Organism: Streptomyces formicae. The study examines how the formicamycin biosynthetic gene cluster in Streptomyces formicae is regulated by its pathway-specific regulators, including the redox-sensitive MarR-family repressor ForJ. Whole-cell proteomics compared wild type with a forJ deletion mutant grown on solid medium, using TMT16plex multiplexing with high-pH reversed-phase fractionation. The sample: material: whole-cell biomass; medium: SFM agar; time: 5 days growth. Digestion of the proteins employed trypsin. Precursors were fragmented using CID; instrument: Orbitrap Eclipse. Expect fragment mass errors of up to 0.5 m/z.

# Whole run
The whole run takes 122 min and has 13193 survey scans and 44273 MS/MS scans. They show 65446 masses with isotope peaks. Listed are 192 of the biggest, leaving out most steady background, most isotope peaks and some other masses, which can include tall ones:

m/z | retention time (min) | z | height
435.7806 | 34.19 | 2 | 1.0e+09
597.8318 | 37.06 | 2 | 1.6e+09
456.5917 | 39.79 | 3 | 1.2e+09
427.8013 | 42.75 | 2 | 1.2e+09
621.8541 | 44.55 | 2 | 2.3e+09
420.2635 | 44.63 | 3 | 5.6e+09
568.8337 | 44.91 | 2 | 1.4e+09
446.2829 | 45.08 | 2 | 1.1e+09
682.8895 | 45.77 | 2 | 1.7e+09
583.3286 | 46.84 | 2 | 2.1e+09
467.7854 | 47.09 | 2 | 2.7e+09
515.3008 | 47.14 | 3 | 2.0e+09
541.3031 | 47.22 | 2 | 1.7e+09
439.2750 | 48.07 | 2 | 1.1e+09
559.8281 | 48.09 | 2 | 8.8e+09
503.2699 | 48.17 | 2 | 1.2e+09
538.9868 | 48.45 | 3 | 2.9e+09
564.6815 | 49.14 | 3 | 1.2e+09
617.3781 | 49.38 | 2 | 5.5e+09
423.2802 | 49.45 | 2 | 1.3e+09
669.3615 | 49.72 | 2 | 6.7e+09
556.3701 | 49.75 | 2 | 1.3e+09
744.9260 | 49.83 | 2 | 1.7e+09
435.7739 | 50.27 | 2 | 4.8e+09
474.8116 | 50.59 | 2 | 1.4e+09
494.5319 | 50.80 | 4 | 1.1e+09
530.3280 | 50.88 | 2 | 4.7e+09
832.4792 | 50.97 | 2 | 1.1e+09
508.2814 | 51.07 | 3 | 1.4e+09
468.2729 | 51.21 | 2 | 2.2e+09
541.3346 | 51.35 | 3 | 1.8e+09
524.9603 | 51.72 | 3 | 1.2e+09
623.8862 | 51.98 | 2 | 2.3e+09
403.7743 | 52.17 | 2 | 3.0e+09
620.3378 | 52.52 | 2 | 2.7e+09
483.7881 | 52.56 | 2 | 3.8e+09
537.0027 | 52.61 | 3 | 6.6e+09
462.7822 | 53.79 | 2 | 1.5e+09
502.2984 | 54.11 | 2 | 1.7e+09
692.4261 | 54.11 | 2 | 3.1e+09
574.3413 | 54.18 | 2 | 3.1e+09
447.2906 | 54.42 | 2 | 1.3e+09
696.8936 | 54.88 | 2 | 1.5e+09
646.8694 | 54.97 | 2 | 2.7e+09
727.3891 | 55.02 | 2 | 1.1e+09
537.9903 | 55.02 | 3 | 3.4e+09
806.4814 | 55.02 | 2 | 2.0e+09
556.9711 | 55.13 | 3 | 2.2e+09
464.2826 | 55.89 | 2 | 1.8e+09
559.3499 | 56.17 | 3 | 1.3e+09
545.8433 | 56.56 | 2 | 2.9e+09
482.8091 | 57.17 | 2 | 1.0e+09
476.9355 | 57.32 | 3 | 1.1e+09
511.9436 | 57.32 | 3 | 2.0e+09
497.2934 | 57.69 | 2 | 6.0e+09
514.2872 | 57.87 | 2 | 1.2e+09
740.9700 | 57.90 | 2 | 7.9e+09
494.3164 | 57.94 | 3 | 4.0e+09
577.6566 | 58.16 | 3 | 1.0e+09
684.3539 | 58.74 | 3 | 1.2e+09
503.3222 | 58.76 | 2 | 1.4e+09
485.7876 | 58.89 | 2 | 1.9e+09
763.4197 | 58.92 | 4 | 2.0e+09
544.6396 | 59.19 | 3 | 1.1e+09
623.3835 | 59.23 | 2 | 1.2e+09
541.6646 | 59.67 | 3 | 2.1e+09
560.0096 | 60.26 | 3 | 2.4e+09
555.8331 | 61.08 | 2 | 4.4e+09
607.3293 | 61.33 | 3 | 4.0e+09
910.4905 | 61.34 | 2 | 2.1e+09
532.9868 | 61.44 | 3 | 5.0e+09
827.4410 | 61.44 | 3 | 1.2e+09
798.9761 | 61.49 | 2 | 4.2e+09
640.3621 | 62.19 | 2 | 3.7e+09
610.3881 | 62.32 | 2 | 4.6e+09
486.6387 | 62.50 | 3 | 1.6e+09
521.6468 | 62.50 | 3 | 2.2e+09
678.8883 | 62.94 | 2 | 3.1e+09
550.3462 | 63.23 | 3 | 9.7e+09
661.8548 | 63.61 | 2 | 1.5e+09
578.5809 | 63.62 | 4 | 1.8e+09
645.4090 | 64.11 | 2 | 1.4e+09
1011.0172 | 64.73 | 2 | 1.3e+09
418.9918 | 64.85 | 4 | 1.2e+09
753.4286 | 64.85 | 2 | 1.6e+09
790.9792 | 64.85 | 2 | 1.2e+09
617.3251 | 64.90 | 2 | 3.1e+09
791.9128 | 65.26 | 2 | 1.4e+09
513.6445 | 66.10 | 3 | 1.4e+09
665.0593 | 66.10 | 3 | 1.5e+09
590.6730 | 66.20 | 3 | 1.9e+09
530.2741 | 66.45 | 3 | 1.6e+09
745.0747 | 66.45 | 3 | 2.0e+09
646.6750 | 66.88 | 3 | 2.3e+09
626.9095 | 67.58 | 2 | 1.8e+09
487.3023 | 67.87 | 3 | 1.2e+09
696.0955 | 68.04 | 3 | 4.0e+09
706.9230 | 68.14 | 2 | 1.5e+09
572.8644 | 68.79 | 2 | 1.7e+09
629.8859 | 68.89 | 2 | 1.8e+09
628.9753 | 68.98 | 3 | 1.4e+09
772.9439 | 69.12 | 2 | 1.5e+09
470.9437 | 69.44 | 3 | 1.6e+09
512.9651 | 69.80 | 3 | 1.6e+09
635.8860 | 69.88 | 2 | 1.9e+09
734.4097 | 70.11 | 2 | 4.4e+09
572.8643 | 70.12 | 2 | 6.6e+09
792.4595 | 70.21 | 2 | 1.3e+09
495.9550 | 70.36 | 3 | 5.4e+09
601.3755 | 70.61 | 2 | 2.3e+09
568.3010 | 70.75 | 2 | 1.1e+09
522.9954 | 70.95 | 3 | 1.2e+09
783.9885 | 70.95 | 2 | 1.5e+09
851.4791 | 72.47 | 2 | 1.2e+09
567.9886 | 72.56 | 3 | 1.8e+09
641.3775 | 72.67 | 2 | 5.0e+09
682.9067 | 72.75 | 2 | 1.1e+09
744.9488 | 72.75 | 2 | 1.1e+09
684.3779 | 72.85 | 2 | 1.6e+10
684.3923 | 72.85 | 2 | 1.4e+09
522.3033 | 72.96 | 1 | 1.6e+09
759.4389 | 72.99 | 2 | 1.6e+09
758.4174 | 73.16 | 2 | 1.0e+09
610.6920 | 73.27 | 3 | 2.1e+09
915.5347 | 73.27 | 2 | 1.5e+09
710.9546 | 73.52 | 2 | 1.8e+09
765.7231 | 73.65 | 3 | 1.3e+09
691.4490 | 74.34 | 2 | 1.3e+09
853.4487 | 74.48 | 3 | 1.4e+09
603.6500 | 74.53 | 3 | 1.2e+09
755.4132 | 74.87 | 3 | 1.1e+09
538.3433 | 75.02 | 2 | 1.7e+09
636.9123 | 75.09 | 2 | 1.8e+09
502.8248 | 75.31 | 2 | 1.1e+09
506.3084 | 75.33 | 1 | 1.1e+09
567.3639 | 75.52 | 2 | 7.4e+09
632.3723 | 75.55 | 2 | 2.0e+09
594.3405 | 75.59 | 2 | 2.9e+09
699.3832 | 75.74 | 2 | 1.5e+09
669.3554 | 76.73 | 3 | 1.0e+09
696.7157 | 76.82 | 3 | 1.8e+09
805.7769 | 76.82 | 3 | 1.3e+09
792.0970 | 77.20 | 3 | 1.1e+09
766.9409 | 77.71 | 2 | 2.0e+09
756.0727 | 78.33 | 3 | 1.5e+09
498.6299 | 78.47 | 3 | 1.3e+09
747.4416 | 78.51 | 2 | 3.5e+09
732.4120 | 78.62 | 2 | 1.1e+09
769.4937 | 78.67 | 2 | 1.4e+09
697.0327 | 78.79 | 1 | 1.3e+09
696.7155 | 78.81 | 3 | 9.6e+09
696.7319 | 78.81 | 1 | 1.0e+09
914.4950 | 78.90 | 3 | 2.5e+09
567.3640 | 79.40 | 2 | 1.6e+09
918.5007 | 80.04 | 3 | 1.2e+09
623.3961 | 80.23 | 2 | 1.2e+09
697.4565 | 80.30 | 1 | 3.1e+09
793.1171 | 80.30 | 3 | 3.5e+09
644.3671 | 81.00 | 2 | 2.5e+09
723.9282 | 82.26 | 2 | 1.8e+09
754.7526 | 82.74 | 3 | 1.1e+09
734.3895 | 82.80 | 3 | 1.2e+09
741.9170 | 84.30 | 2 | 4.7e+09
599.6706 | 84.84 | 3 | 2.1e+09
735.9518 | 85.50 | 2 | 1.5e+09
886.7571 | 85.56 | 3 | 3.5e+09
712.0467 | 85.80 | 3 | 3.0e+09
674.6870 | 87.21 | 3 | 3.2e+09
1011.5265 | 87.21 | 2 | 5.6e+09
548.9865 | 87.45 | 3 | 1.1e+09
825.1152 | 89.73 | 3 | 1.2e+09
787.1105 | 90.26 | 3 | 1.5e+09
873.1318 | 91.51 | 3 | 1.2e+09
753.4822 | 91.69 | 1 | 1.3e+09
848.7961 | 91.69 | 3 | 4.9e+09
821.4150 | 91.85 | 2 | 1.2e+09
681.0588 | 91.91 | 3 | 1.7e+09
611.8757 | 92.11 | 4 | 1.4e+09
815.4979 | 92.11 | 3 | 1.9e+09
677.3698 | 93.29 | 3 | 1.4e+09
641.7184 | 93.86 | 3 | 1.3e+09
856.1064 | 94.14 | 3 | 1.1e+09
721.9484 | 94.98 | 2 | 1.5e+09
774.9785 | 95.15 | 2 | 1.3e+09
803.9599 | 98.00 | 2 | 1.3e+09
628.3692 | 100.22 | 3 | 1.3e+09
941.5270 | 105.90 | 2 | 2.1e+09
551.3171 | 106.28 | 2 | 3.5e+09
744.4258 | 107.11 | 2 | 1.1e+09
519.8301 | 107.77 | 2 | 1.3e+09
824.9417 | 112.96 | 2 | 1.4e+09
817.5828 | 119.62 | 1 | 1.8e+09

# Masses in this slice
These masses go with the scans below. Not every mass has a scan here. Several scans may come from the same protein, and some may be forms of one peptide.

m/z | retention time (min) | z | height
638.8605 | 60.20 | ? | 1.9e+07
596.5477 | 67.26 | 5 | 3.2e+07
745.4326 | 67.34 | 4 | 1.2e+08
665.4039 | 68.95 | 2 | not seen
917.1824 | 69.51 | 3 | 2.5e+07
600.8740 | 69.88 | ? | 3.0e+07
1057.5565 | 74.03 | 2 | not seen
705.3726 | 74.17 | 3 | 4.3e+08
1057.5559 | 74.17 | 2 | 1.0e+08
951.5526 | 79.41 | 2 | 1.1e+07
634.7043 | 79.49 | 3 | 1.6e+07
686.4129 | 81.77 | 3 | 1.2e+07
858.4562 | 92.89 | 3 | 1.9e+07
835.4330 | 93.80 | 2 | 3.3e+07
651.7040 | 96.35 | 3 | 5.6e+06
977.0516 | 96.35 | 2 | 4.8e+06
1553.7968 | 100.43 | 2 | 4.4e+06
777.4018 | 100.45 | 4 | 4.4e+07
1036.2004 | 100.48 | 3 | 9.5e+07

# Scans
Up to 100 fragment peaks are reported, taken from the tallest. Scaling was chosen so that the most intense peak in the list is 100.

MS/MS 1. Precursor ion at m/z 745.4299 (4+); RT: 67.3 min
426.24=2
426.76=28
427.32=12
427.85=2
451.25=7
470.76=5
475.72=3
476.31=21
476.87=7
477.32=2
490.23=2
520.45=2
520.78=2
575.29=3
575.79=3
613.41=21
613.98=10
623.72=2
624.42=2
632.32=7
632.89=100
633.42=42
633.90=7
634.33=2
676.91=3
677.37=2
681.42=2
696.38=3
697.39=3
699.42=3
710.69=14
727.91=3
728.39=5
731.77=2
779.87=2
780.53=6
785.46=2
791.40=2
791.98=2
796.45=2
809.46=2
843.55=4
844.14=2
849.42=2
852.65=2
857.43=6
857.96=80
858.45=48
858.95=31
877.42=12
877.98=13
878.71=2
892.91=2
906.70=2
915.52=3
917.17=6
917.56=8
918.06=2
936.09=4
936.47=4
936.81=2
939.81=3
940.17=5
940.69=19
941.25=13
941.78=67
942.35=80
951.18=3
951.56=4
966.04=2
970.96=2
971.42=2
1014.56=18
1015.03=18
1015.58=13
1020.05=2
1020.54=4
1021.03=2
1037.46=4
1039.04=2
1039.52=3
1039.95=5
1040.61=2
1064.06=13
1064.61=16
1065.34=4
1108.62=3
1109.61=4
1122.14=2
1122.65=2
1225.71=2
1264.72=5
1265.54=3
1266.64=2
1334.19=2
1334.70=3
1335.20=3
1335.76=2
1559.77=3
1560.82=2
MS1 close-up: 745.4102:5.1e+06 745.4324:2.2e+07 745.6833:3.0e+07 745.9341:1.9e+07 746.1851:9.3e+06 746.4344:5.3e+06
Fragment annotation:
ion	m/z
y(1) +K[TMTpro]	451.25
y(3) +GK[TMTpro]	940.69
y(5)++ +WV	613.41
y(8)++ +GGD	727.91
y(9)++ +Y	809.46
y(10)++ +P	857.96
y(11)++ +D	915.52
y(12)++ +T	966.04
y(13)++ +P	1015.03
y(14)++ +V	1064.06
b(2)++ +[TMTpro]-K[TMTpro]D	426.76
b(3) +V	951.56
b(3)++	476.31
b(6)++ +PTD	632.89
b(11)++	877.42
b(13)++ +WV	1020.05
Assignment: [TMTpro]-K[TMTpro]DVPTDPYGGDWVGK[TMTpro]K[TMTpro]
Chance of being right: 0.99

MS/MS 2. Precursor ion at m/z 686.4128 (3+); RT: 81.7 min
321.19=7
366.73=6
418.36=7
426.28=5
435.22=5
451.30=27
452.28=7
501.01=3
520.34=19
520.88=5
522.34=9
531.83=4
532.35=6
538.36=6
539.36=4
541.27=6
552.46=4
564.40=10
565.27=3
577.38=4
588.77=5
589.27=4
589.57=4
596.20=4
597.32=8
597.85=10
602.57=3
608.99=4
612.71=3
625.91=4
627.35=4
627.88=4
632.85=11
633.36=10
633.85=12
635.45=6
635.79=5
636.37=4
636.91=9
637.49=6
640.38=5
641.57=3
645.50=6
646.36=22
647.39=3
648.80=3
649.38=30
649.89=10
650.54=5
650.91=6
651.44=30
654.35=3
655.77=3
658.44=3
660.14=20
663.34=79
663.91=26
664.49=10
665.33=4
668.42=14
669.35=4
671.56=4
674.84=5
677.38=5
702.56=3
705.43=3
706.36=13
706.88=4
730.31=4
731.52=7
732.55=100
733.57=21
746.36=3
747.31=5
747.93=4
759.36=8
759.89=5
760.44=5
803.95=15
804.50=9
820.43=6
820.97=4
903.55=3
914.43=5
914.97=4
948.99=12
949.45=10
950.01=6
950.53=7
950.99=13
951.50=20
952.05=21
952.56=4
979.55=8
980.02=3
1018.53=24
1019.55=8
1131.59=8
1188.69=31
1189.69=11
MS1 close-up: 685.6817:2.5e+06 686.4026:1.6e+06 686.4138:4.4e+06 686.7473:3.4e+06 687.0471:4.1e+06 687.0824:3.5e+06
Fragment annotation:
ion	m/z
y(1) +K[TMTpro]	451.30
y(2) +L	564.40
y(3) +A	635.45
y(4) +P	732.55
y(7)++ +LGH	520.34
y(11)++	706.36
y(13)++ +LD	820.43
b(1) +[TMTpro]-I	418.36
b(3) +LD	646.36
b(6) +SGI	903.55
b(7) +D	1018.53
b(8) +L	1131.59
b(9) +G	1188.69
b(13)++	803.95
b(10)++ or y(10)++	663.34
y(1) isotope	452.28
y(2) isotope	565.27
b(3) isotope	647.39
y(4) isotope	733.57
b(7) isotope	1019.55
b(9) isotope	1189.69
Assignment: [TMTpro]-ILDSGIDLGHPALK[TMTpro]
Chance of being right: 0.99

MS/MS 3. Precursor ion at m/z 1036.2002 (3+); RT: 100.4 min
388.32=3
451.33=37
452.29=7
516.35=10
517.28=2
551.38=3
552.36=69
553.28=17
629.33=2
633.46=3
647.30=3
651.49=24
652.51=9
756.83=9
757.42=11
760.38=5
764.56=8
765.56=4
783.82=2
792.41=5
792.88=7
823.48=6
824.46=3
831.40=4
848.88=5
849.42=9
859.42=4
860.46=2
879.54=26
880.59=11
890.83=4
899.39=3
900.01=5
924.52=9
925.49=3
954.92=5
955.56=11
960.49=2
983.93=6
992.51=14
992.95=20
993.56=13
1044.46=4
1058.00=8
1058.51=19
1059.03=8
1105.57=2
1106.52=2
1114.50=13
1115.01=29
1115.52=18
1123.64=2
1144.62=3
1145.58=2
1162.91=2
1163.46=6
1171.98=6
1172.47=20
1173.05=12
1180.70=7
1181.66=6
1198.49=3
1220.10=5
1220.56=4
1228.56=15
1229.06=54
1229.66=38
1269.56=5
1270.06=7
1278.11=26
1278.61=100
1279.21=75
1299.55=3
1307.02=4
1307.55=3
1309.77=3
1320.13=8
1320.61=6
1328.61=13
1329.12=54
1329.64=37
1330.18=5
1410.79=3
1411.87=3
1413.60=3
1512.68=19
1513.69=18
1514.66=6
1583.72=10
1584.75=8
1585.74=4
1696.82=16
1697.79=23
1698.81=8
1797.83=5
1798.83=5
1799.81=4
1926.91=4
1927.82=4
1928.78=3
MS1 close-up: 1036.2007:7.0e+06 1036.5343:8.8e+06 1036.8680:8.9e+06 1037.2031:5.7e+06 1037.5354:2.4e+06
Fragment annotation:
ion	m/z
y(1) +K[TMTpro]	451.33
y(2) +T	552.36
y(3) +V	651.49
y(4) +L	764.56
y(5) +D	879.54
y(7) +MI	1123.64
y(8) +G	1180.70
y(9) +E	1309.77
y(10) +T	1410.79
b(4)	823.48
b(5) +T	924.52
b(8) +GGC[Carbamidomethyl]	1198.49
b(9) +T	1299.55
b(10) +N	1413.60
b(11) +V	1512.68
b(11)++	756.83
b(12) +A	1583.72
b(12)++	792.41
b(13) +L	1696.82
b(13)++	848.88
b(14) +T	1797.83
b(14)++	899.39
b(15) +E	1926.91
b(16)++ +G	992.95
b(17)++ +M	1058.00
b(18)++ +I	1115.01
b(19)++ +D	1172.47
b(20)++ +L	1229.06
b(21)++ +V	1278.61
b(22)++ +T	1329.12
y(3)-H2O	633.46
b(22)-H2O++ or b(22)-NH3++	1320.13
y(1) isotope	452.29
y(2) isotope	553.28
y(3) isotope	652.51
y(4) isotope	765.56
b(4) isotope	824.46
y(5) isotope	880.59
b(5) isotope	925.49
y(8) isotope	1181.66
y(10) isotope	1411.87
b(11) isotope	1513.69
b(12) isotope	1584.75
b(14) isotope	1798.83
b(15) isotope	1927.82
Assignment: [TMTpro]-AC[Carbamidomethyl]TWTGGC[Carbamidomethyl]TNVALTEGMIDLVTK[TMTpro]
Chance of being right: 0.99

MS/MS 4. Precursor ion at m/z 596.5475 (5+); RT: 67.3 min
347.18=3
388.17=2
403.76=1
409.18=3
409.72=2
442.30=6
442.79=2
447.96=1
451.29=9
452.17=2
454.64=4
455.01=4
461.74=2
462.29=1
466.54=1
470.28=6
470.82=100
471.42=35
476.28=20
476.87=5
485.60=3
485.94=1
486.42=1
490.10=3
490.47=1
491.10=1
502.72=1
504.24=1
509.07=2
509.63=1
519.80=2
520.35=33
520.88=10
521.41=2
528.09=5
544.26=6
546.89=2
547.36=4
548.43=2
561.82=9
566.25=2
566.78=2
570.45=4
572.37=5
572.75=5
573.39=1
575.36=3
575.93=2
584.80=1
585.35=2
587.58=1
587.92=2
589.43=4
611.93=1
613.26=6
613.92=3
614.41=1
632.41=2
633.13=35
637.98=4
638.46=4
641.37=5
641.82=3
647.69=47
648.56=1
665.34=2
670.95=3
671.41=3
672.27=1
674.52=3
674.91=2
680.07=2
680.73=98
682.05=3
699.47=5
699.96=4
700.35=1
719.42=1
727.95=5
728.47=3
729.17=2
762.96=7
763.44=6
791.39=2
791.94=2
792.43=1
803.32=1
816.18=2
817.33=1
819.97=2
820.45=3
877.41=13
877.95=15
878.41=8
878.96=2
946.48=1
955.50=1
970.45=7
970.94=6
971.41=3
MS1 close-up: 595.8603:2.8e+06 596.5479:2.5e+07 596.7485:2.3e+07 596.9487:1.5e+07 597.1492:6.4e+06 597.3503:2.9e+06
Same neutral mass as scan 1, in a different charge state and at about the same time. The peaks in common include that scan's b(3)++, b(6)++ and y(1).
Fragment annotation:
ion	m/z
y(1) +K[TMTpro]	451.29
y(3)++ +GK[TMTpro]	470.82
y(4)++ +V	520.35
b(3)++ +[TMTpro]-K[TMTpro]DV	476.28
b(6)++ +PTD	633.13
b(11)++	877.95
y(1) isotope	452.17
Assignment: [TMTpro]-K[TMTpro]DVPTDPYGGDWVGK[TMTpro]K[TMTpro]
Chance of being right: 0.99

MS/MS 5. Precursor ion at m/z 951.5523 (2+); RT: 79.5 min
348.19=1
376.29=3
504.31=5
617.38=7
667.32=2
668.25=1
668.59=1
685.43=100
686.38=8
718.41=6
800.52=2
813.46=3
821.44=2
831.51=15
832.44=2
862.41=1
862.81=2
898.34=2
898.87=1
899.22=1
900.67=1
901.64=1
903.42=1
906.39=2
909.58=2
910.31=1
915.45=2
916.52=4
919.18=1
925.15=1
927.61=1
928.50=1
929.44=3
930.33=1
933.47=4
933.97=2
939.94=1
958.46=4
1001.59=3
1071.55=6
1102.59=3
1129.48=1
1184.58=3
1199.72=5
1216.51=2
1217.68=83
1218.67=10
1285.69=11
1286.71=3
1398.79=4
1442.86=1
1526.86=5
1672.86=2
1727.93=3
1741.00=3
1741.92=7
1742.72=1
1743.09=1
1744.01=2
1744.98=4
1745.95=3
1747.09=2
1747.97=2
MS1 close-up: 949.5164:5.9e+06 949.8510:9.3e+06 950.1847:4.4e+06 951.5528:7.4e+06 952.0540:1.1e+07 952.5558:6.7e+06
Fragment annotation:
ion	m/z
y(7)	685.43
y(10) +GTD	958.46
y(11) +L	1071.55
y(12) +L	1184.58
y(13) +T	1285.69
y(14) +I	1398.79
b(1) +[TMTpro]-A	376.29
b(2) +Q	504.31
b(3) +I	617.38
b(4) +T	718.41
b(5) +L	831.51
b(7) +LG	1001.59
b(8) +T	1102.59
b(9) +D	1217.68
b(15)	1727.93
y(7)-H2O	667.32
b(5)-H2O	813.46
b(6)-NH3	927.61
b(9)-H2O	1199.72
a(6)	916.52
y(7)-H2O isotope	668.25
y(7) isotope	686.38
b(5) isotope	832.44
b(9) isotope	1218.67
Assignment: [TMTpro]-AQITLLGTDPGATALR
Chance of being right: 0.99

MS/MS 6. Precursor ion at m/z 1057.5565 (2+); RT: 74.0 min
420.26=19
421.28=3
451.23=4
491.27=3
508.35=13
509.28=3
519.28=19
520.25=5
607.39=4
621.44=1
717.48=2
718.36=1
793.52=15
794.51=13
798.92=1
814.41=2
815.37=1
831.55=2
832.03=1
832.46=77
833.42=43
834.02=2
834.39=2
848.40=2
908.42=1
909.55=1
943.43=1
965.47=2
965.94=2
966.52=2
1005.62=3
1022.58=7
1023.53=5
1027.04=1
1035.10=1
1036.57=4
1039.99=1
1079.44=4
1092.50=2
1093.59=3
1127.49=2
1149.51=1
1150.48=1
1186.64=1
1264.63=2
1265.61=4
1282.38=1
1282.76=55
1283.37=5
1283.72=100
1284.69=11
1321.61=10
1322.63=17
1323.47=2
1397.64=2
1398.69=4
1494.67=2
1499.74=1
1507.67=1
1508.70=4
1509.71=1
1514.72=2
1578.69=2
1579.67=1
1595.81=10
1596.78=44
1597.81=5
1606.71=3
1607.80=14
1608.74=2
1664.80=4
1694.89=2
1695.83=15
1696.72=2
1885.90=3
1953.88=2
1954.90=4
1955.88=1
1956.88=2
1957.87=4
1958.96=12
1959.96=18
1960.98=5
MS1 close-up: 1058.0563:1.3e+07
Fragment annotation:
ion	m/z
y(1) +K[TMTpro]	451.23
y(2) +G	508.35
y(3) +V	607.39
y(4) +W	793.52
y(7) +GGD	1022.58
y(9) +PY	1282.76
y(12) +PTD	1595.81
b(1) +[TMTpro]-D	420.26
b(2) +V	519.28
b(4) +PT	717.48
b(5) +D	832.46
b(10)	1321.61
b(11) +W	1507.67
b(12) +V	1606.71
y(7)-NH3	1005.62
y(9)-NH3	1265.61
b(1) isotope	421.28
y(2) isotope	509.28
b(2) isotope	520.25
b(4) isotope	718.36
b(5) isotope	833.42
y(7) isotope	1023.53
Assignment: [TMTpro]-DVPTDPYGGDWVGK[TMTpro]
Chance of being right: 0.99

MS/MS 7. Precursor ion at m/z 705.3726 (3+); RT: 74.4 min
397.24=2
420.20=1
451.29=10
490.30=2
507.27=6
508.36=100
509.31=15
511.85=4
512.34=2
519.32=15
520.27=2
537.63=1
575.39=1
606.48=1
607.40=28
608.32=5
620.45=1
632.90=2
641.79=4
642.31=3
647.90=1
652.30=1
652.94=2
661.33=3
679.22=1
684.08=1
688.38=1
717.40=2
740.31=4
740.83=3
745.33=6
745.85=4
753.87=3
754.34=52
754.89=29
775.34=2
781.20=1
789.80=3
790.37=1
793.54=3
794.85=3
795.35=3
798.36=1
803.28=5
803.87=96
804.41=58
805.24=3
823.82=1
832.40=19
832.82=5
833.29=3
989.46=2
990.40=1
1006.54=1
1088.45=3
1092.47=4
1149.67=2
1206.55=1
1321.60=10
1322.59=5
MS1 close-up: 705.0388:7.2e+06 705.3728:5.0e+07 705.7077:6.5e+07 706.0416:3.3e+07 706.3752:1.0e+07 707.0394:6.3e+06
The same neutral mass as scan 6, at another charge and at about the same time. Recurring here: scan 6's b(2), b(4), b(10), y(1), y(2), y(3) and y(4).
Fragment annotation:
ion	m/z
y(1) +K[TMTpro]	451.29
y(2) +G	508.36
y(3) +V	607.40
y(4) +W	793.54
y(4)++	397.24
y(7)++ +GGD	511.85
y(9)++ +PY	641.79
b(2) +[TMTpro]-DV	519.32
b(4) +PT	717.40
b(7) +DPY	1092.47
b(8) +G	1149.67
b(9) +G	1206.55
b(10) +D	1321.60
b(10)++	661.33
b(11)++ +W	754.34
b(12)++ +V	803.87
y(11)-H2O++	740.83
b(11)-H2O++	745.33
b(12)-H2O++	794.85
b(5) or b(13)++	832.40
y(2) isotope	509.31
b(2) isotope	520.27
y(3) isotope	608.32
b(10) isotope	1322.59
Assignment: [TMTpro]-DVPTDPYGGDWVGK[TMTpro]
Chance of being right: 0.99

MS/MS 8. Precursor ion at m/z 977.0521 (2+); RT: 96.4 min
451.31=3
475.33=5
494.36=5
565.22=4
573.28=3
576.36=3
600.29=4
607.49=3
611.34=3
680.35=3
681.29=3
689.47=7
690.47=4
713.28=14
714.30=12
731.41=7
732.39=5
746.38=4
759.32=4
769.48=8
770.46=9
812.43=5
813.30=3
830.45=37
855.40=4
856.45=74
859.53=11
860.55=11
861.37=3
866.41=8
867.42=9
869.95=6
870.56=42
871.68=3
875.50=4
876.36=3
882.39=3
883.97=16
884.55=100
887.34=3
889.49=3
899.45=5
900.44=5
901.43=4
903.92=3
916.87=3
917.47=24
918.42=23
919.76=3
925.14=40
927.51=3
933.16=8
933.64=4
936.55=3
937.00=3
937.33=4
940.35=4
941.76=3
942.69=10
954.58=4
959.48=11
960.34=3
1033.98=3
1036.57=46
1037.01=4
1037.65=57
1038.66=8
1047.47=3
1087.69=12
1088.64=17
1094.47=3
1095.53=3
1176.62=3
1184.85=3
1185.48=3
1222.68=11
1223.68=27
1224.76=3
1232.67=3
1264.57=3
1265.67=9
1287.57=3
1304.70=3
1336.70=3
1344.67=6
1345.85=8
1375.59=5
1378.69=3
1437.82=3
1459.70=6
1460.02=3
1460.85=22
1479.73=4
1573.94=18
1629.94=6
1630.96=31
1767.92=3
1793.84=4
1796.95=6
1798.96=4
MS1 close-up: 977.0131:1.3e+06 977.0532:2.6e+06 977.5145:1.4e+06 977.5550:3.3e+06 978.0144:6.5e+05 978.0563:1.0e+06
Fragment annotation:
ion	m/z
y(5)	494.36
y(9)	866.41
y(11) +LD	1094.47
y(13) +GI	1264.57
b(2) +[TMTpro]-GI	475.33
b(3) +T	576.36
b(4) +I	689.47
b(5) +G	746.38
b(6) +I	859.53
b(8) +LD	1087.69
b(11) +SGI	1344.67
b(12) +D	1459.70
b(14) +LG	1629.94
b(15)++ +H	883.97
y(15)-H2O	1460.85
y(16)-H2O	1573.94
b(7)-H2O	954.58
b(4) isotope	690.47
Assignment: [TMTpro]-GITIGILDSGIDLGHPA
Chance of being right: 0.75
Competing matches: none of these 0.25

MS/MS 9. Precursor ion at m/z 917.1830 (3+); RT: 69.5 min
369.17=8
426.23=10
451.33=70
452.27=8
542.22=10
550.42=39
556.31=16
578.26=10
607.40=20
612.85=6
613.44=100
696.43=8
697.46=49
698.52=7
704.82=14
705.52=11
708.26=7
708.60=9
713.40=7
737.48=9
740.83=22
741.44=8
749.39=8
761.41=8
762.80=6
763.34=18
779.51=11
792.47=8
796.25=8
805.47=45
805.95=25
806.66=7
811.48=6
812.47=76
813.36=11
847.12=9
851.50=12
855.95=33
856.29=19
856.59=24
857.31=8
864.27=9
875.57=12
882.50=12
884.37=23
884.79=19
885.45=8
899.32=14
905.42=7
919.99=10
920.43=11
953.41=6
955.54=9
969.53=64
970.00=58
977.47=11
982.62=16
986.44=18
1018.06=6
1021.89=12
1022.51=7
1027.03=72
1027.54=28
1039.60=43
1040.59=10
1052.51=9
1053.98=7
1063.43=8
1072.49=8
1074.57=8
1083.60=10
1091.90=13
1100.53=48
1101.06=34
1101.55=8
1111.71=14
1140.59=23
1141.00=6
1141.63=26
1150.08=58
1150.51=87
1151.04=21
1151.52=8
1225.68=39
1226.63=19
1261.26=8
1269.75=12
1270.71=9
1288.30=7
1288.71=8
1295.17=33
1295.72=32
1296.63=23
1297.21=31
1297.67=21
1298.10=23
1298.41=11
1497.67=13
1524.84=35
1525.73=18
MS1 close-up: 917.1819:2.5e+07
Fragment annotation:
ion	m/z
y(1) +K[TMTpro]	451.33
y(2) +V	550.42
y(3) +F	697.46
y(4) +D	812.47
y(6) +AV	982.62
y(7) +G	1039.60
y(8) +T	1140.59
y(9) +E	1269.75
y(12) +PSA	1524.84
y(12)++	762.80
b(1) +[TMTpro]-K[TMTpro]	737.48
b(1)++	369.17
b(2) +N	851.50
b(2)++	426.23
b(4) +PY	1111.71
b(4)++	556.31
b(5) +N	1225.68
b(5)++	613.44
b(8)++ +PSA	740.83
b(9)++ +E	805.47
b(10)++ +T	855.95
b(11)++ +G	884.37
b(12)++ +A	919.99
b(13)++ +V	969.53
b(14)++ +D	1027.03
b(15)++ +F	1100.53
b(16)++ +V	1150.51
y(7)-NH3	1022.51
b(10)-H2O++	847.12
b(11)-H2O++	875.57
b(14)-H2O++	1018.06
b(7)++ or y(11)-H2O++	705.52
y(1) isotope	452.27
y(3) isotope	698.52
y(4) isotope	813.36
y(7) isotope	1040.59
b(5) isotope	1226.63
y(9) isotope	1270.71
y(12) isotope	1525.73
Assignment: [TMTpro]-K[TMTpro]NPYNPSAETGAVDFVK[TMTpro]
Chance of being right: 0.99

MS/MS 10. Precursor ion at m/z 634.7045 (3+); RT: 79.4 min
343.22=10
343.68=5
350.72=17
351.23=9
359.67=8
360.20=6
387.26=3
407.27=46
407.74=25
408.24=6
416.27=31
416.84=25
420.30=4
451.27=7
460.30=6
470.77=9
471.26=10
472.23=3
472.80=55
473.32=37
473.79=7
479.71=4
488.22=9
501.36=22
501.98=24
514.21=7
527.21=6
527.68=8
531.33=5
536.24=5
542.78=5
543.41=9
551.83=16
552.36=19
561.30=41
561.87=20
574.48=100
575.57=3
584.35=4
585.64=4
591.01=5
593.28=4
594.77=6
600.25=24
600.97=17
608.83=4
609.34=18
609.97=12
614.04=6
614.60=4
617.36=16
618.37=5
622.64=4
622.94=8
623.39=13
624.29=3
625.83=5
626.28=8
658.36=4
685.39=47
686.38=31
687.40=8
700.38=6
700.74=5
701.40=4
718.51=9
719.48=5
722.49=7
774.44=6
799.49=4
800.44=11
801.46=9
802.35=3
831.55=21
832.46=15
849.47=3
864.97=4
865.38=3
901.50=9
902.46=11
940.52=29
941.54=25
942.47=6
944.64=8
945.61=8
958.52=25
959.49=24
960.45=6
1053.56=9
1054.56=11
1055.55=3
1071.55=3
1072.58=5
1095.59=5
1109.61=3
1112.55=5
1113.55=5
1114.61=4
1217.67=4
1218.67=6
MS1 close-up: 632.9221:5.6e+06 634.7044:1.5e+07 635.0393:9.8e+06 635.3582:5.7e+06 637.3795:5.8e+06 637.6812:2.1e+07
Same neutral mass as scan 5, in a different charge state and at about the same time. Recurring here: scan 5's b(3), b(4), b(5), b(9), y(7), y(10) and y(11).
Fragment annotation:
ion	m/z
y(4)	460.30
y(5) +A	531.33
y(7) +PG	685.39
y(7)++	343.22
y(8) +D	800.44
y(9) +T	901.50
y(9)++	451.27
y(10) +G	958.52
y(10)++	479.71
y(11) +L	1071.55
b(3) +[TMTpro]-AQI	617.36
b(4) +T	718.51
b(5) +L	831.55
b(5)++	416.27
b(6) +L	944.64
b(6)++	472.80
b(8)++ +GT	551.83
b(9) +D	1217.67
b(9)++	609.34
b(3) isotope	618.37
b(4) isotope	719.48
Assignment: [TMTpro]-AQITLLGTDPGATALR
Chance of being right: 0.99

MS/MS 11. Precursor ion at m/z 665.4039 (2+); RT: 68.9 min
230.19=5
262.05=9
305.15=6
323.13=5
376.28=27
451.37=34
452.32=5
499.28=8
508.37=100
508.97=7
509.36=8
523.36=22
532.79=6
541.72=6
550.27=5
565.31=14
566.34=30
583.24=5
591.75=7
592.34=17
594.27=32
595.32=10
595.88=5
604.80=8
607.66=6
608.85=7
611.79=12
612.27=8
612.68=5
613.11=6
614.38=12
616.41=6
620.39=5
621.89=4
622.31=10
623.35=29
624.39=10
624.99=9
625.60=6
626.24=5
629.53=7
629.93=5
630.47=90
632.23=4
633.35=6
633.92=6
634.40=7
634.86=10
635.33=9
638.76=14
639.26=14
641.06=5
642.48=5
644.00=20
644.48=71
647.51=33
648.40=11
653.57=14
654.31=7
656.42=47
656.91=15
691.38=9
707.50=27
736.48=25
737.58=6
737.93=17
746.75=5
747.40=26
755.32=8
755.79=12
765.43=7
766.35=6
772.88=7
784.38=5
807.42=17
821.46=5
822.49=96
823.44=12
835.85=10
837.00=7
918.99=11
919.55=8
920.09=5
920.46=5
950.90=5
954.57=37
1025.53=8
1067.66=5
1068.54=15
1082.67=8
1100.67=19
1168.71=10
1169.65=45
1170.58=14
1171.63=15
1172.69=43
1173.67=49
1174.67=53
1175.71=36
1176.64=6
Fragment annotation:
ion	m/z
y(1) +K[TMTpro]	451.37
y(2) +G	508.37
y(3) +D	623.35
y(4) +I	736.48
y(5) +A	807.42
b(1) +[TMTpro]-F	452.32
b(2) +A	523.36
b(3) +A	594.27
b(4) +I	707.50
b(5) +D	822.49
a(3)	566.34
precursor-H2O++	656.42
b(3) isotope	595.32
y(3) isotope	624.39
y(4) isotope	737.58
b(5) isotope	823.44
Assignment: [TMTpro]-FAAIDGK[TMTpro]
Chance of being right: 0.95

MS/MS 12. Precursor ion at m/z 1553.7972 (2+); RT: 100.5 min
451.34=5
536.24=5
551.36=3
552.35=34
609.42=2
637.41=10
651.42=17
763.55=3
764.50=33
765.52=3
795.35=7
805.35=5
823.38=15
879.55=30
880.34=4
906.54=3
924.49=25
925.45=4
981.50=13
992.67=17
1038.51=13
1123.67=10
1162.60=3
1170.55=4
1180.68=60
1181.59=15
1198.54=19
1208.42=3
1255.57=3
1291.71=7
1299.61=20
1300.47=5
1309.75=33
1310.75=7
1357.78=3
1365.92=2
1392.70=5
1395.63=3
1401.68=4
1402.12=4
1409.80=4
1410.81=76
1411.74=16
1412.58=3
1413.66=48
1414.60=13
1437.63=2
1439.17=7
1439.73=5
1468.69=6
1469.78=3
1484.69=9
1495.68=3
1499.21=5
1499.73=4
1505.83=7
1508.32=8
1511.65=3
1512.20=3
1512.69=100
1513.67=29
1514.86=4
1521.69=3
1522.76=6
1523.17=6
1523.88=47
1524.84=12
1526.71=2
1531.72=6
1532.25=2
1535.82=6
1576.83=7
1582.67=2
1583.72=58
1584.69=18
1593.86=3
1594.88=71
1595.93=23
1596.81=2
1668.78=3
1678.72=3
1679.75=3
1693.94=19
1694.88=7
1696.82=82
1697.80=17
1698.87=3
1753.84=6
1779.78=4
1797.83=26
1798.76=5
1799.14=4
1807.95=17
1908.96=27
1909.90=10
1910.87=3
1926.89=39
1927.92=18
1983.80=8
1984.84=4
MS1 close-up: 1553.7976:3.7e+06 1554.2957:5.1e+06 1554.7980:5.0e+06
The same neutral mass as scan 3, at another charge and at about the same time. Recurring here: that scan's y(2), y(3), y(4), y(5), y(7), y(8), y(9) and y(10).
Fragment annotation:
ion	m/z
y(1) +K[TMTpro]	451.34
y(2) +T	552.35
y(3) +V	651.42
y(4) +L	764.50
y(5) +D	879.55
y(6) +I	992.67
y(7) +M	1123.67
y(8) +G	1180.68
y(9) +E	1309.75
y(10) +T	1410.81
y(11) +L	1523.88
y(12) +A	1594.88
y(13) +V	1693.94
y(14) +N	1807.95
b(2) +[TMTpro]-AC[Carbamidomethyl]	536.24
b(3) +T	637.41
b(4) +W	823.38
b(5) +T	924.49
b(6) +G	981.50
b(7) +G	1038.51
b(8) +C[Carbamidomethyl]	1198.54
b(9) +T	1299.61
b(10) +N	1413.66
b(11) +V	1512.69
b(12) +A	1583.72
b(13) +L	1696.82
b(14) +T	1797.83
b(15) +E	1926.89
b(16) +G	1983.80
y(8)-H2O	1162.60
y(9)-H2O	1291.71
y(10)-H2O	1392.70
y(11)-H2O	1505.83
y(12)-H2O	1576.83
b(4)-H2O	805.35
b(5)-H2O	906.54
b(10)-H2O	1395.63
b(11)-NH3	1495.68
b(13)-H2O	1678.72
b(14)-H2O	1779.78
a(3)	609.42
a(4)	795.35
a(8)	1170.55
a(11)	1484.69
a(13)	1668.78
y(15) or b(15)-H2O	1908.96
y(4) isotope	765.52
b(5) isotope	925.45
y(8) isotope	1181.59
b(9) isotope	1300.47
y(9) isotope	1310.75
y(10) isotope	1411.74
b(10) isotope	1414.60
b(11) isotope	1513.67
y(11) isotope	1524.84
b(12) isotope	1584.69
y(12) isotope	1595.93
y(13) isotope	1694.88
b(13) isotope	1697.80
b(14) isotope	1798.76
b(15) isotope	1927.92
b(16) isotope	1984.84
Assignment: [TMTpro]-AC[Carbamidomethyl]TWTGGC[Carbamidomethyl]TNVALTEGMIDLVTK[TMTpro]
Chance of being right: 0.99

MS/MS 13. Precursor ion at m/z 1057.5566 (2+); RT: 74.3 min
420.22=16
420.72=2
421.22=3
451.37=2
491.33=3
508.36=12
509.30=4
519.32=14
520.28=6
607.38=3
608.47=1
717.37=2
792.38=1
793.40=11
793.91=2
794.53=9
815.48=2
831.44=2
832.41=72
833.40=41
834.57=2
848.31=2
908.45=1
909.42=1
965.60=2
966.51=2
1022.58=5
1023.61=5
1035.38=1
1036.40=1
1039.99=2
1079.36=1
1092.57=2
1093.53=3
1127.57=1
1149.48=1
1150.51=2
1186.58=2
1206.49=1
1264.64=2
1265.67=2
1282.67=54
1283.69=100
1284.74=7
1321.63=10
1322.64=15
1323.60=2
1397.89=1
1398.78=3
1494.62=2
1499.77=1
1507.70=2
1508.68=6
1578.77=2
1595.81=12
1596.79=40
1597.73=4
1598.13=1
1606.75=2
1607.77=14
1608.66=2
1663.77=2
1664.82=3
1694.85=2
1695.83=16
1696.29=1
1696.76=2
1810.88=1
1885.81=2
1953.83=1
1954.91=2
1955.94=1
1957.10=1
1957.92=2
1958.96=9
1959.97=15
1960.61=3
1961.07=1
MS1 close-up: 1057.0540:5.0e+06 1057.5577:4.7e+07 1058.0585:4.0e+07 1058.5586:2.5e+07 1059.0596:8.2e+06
The same precursor as scan 6 and at about the same time. Shared peaks include that scan's b(12), y(1), y(2), y(3), y(4), y(7), y(9) and y(12).
Fragment annotation:
ion	m/z
y(1) +K[TMTpro]	451.37
y(2) +G	508.36
y(3) +V	607.38
y(4) +W	793.40
y(7) +GGD	1022.58
y(9) +PY	1282.67
y(12) +PTD	1595.81
y(13) +V	1694.85
b(1) +[TMTpro]-D	420.22
b(2) +V	519.32
b(4) +PT	717.37
b(5) +D	832.41
b(7) +PY	1092.57
b(10) +GGD	1321.63
b(11) +W	1507.70
b(12) +V	1606.75
b(13) +G	1663.77
y(9)-NH3	1265.67
y(2) isotope	509.30
b(2) isotope	520.28
y(3) isotope	608.47
b(5) isotope	833.40
Assignment: [TMTpro]-DVPTDPYGGDWVGK[TMTpro]
Chance of being right: 0.99

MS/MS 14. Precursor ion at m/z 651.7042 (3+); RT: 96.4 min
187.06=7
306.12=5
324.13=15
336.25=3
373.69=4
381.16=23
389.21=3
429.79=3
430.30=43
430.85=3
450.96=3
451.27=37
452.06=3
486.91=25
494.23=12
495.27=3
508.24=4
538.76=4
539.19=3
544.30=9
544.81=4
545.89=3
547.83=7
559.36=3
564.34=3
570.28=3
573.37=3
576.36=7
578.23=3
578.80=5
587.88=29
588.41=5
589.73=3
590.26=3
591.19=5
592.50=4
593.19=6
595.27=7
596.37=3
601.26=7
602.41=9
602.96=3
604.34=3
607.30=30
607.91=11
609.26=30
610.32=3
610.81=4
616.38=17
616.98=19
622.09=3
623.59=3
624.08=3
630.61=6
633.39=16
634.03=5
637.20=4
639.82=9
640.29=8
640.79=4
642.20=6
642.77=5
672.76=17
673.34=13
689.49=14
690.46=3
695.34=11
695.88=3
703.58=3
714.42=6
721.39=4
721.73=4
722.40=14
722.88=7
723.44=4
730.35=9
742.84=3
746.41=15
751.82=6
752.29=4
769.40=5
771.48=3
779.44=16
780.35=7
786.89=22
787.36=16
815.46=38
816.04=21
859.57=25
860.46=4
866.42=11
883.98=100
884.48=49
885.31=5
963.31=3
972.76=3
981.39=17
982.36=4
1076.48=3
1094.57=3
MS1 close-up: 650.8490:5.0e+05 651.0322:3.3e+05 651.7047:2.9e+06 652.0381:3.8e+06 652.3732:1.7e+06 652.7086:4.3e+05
Fragment annotation:
ion	m/z
y(2) +PA	187.06
y(3) +H	324.13
y(4) +G	381.16
y(5) +L	494.23
y(6) +D	609.26
y(7) +I	722.40
y(8) +G	779.44
y(9) +S	866.42
y(10) +D	981.39
y(11) +L	1094.57
y(11)++	547.83
y(12)++ +I	604.34
b(3) +[TMTpro]-GIT	576.36
b(5) +IG	746.41
b(6) +I	859.57
b(6)++	430.30
b(7)++ +L	486.91
b(8)++ +D	544.30
b(9)++ +S	587.88
b(10)++ +G	616.38
b(11)++ +I	672.76
b(12)++ +D	730.35
b(13)++ +L	786.89
b(14)++ +G	815.46
b(15)++ +H	883.98
y(3)-H2O	306.12
b(10)-H2O++	607.30
y(14)++ or b(4)	689.49
y(5) isotope	495.27
y(6) isotope	610.32
y(8) isotope	780.35
b(6) isotope	860.46
y(10) isotope	982.36
Assignment: [TMTpro]-GITIGILDSGIDLGHPA
Chance of being right: 0.99

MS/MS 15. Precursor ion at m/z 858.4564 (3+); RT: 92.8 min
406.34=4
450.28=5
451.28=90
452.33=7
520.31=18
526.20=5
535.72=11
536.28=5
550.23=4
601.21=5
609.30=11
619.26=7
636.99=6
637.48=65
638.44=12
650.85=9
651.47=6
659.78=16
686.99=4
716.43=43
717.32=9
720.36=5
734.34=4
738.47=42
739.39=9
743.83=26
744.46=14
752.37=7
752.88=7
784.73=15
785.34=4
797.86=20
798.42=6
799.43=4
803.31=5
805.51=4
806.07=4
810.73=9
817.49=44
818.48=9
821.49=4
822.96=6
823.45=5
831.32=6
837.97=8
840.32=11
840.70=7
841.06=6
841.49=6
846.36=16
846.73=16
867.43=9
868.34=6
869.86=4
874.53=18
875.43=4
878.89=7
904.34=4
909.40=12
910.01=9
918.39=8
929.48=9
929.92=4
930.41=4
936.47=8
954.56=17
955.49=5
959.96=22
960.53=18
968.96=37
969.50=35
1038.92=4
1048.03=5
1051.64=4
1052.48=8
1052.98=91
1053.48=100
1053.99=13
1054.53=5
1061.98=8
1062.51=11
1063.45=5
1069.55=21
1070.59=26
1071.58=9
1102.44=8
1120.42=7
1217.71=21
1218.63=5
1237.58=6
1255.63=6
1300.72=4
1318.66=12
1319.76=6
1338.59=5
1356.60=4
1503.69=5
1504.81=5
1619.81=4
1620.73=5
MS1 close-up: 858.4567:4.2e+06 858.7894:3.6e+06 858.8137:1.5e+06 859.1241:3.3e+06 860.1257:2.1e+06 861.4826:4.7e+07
Fragment annotation:
ion	m/z
y(1) +K[TMTpro]	451.28
y(2) +W	637.48
y(3) +T	738.47
y(4) +E	867.43
y(5) +S	954.56
y(6) +D	1069.55
y(7) +W	1255.63
y(8) +T	1356.60
y(9) +F	1503.69
y(9)++	752.37
y(12)++ +GPV	878.89
y(13)++ +T	929.48
b(1) +[TMTpro]-T	406.34
b(2) +N	520.31
b(4) +PV	716.43
b(5) +T	817.49
b(6) +G	874.53
b(8) +PV	1070.59
b(9) +F	1217.71
b(9)++	609.30
b(10) +T	1318.66
b(10)++	659.78
b(11) +W	1504.81
b(12) +D	1619.81
b(12)++	810.73
b(14)++ +SE	918.39
b(15)++ +T	968.96
b(16)++ +W	1062.51
y(6)-H2O	1051.64
b(10)-H2O	1300.72
b(10)-H2O++	650.85
b(14)-H2O++	909.40
b(15)-H2O++	959.96
b(16)-H2O++	1053.48
b(8)++ or y(6)++	535.72
y(1) isotope	452.33
y(2) isotope	638.44
b(4) isotope	717.32
y(3) isotope	739.39
b(5) isotope	818.48
y(4) isotope	868.34
b(6) isotope	875.43
y(5) isotope	955.49
b(8) isotope	1071.58
b(9) isotope	1218.63
b(10) isotope	1319.76
b(12) isotope	1620.73
Assignment: [TMTpro]-TNPVTGPVFTWDSETWK[TMTpro]
Chance of being right: 0.99

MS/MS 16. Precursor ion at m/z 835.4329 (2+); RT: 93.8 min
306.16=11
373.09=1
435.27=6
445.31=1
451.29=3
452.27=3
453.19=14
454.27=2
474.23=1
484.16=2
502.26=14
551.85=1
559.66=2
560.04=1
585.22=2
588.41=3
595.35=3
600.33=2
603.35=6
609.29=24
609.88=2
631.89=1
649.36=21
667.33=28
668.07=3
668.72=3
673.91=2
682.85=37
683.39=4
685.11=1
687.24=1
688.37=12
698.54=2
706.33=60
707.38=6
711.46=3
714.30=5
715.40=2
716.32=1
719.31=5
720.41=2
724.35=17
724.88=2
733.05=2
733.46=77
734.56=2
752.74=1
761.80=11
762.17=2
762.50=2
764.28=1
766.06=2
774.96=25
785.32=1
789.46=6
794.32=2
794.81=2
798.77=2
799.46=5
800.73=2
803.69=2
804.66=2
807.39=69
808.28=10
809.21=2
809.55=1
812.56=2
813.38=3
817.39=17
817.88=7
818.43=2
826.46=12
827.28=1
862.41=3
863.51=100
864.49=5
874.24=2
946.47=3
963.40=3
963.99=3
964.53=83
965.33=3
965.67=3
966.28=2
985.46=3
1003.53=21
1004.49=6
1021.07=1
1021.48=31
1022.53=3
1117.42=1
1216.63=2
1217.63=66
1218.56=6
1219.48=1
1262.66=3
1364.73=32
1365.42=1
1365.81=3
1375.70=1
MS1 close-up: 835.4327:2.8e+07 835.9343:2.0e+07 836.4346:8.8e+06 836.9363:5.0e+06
Fragment annotation:
ion	m/z
y(2) +TW	306.16
y(3) +F	453.19
y(6) +GPV	706.33
y(7) +T	807.39
y(9) +PV	1003.53
b(1) +[TMTpro]-M[Oxidation]	452.27
b(3) +TN	667.33
b(5) +PV	863.51
b(6) +T	964.53
b(7) +G	1021.48
b(9) +PV	1217.63
b(10) +F	1364.73
y(3)-H2O	435.27
y(6)-H2O	688.37
y(7)-H2O	789.46
y(9)-H2O	985.46
b(6)-H2O	946.47
y(5) or b(3)-H2O	649.36
precursor-H2O++	826.46
y(3) isotope	454.27
y(6) isotope	707.38
y(7) isotope	808.28
b(5) isotope	864.49
b(7) isotope	1022.53
Assignment: [TMTpro]-M[Oxidation]TNPVTGPVFTW
Chance of being right: 0.99

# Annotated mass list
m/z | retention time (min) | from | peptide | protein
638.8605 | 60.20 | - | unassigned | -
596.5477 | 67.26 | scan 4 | [TMTpro]-K[TMTpro]DVPTDPYGGDWVGK[TMTpro]K[TMTpro] | Outer membrane stress sensor protease DegS (A0A291Q840)
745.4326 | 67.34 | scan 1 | [TMTpro]-K[TMTpro]DVPTDPYGGDWVGK[TMTpro]K[TMTpro] | Outer membrane stress sensor protease DegS (A0A291Q840)
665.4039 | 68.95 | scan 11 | [TMTpro]-FAAIDGK[TMTpro] | a variant or close relative of Outer membrane stress sensor protease DegS (A0A291Q840)
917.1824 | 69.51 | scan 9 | [TMTpro]-K[TMTpro]NPYNPSAETGAVDFVK[TMTpro] | Outer membrane stress sensor protease DegS (A0A291Q840)
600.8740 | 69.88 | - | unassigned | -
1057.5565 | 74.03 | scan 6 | [TMTpro]-DVPTDPYGGDWVGK[TMTpro] | Outer membrane stress sensor protease DegS (A0A291Q840)
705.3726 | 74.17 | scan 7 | [TMTpro]-DVPTDPYGGDWVGK[TMTpro] | Outer membrane stress sensor protease DegS (A0A291Q840)
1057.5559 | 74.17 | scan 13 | [TMTpro]-DVPTDPYGGDWVGK[TMTpro] | Outer membrane stress sensor protease DegS (A0A291Q840)
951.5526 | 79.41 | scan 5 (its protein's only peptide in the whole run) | [TMTpro]-AQITLLGTDPGATALR | Rifampin monooxygenase (A0A291Q0U3) (rests on one peptide)
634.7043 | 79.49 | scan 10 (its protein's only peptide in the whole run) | [TMTpro]-AQITLLGTDPGATALR | Rifampin monooxygenase (A0A291Q0U3) (rests on one peptide)
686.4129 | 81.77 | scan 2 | [TMTpro]-ILDSGIDLGHPALK[TMTpro] | Outer membrane stress sensor protease DegS (A0A291Q840)
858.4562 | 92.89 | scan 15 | [TMTpro]-TNPVTGPVFTWDSETWK[TMTpro] | Outer membrane stress sensor protease DegS (A0A291Q840)
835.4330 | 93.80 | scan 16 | [TMTpro]-M[Oxidation]TNPVTGPVFTW | Outer membrane stress sensor protease DegS (A0A291Q840)
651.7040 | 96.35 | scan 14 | [TMTpro]-GITIGILDSGIDLGHPA | Outer membrane stress sensor protease DegS (A0A291Q840)
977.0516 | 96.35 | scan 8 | [TMTpro]-GITIGILDSGIDLGHPA (uncertain) | Outer membrane stress sensor protease DegS (A0A291Q840), if the peptide is right
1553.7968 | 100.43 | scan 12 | [TMTpro]-AC[Carbamidomethyl]TWTGGC[Carbamidomethyl]TNVALTEGMIDLVTK[TMTpro] | Outer membrane stress sensor protease DegS (A0A291Q840)
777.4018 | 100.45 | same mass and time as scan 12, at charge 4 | [TMTpro]-AC[Carbamidomethyl]TWTGGC[Carbamidomethyl]TNVALTEGMIDLVTK[TMTpro] | Outer membrane stress sensor protease DegS (A0A291Q840)
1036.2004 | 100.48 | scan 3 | [TMTpro]-AC[Carbamidomethyl]TWTGGC[Carbamidomethyl]TNVALTEGMIDLVTK[TMTpro] | Outer membrane stress sensor protease DegS (A0A291Q840)

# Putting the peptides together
- Scans 1, 2, 3, 4, 6, 7, 9, 11, 12, 13, 14, 15 and 16: 9 peptides of Outer membrane stress sensor protease DegS (KY5_2774, A0A291Q840) or of its close relatives. Scan 8 may belong here too.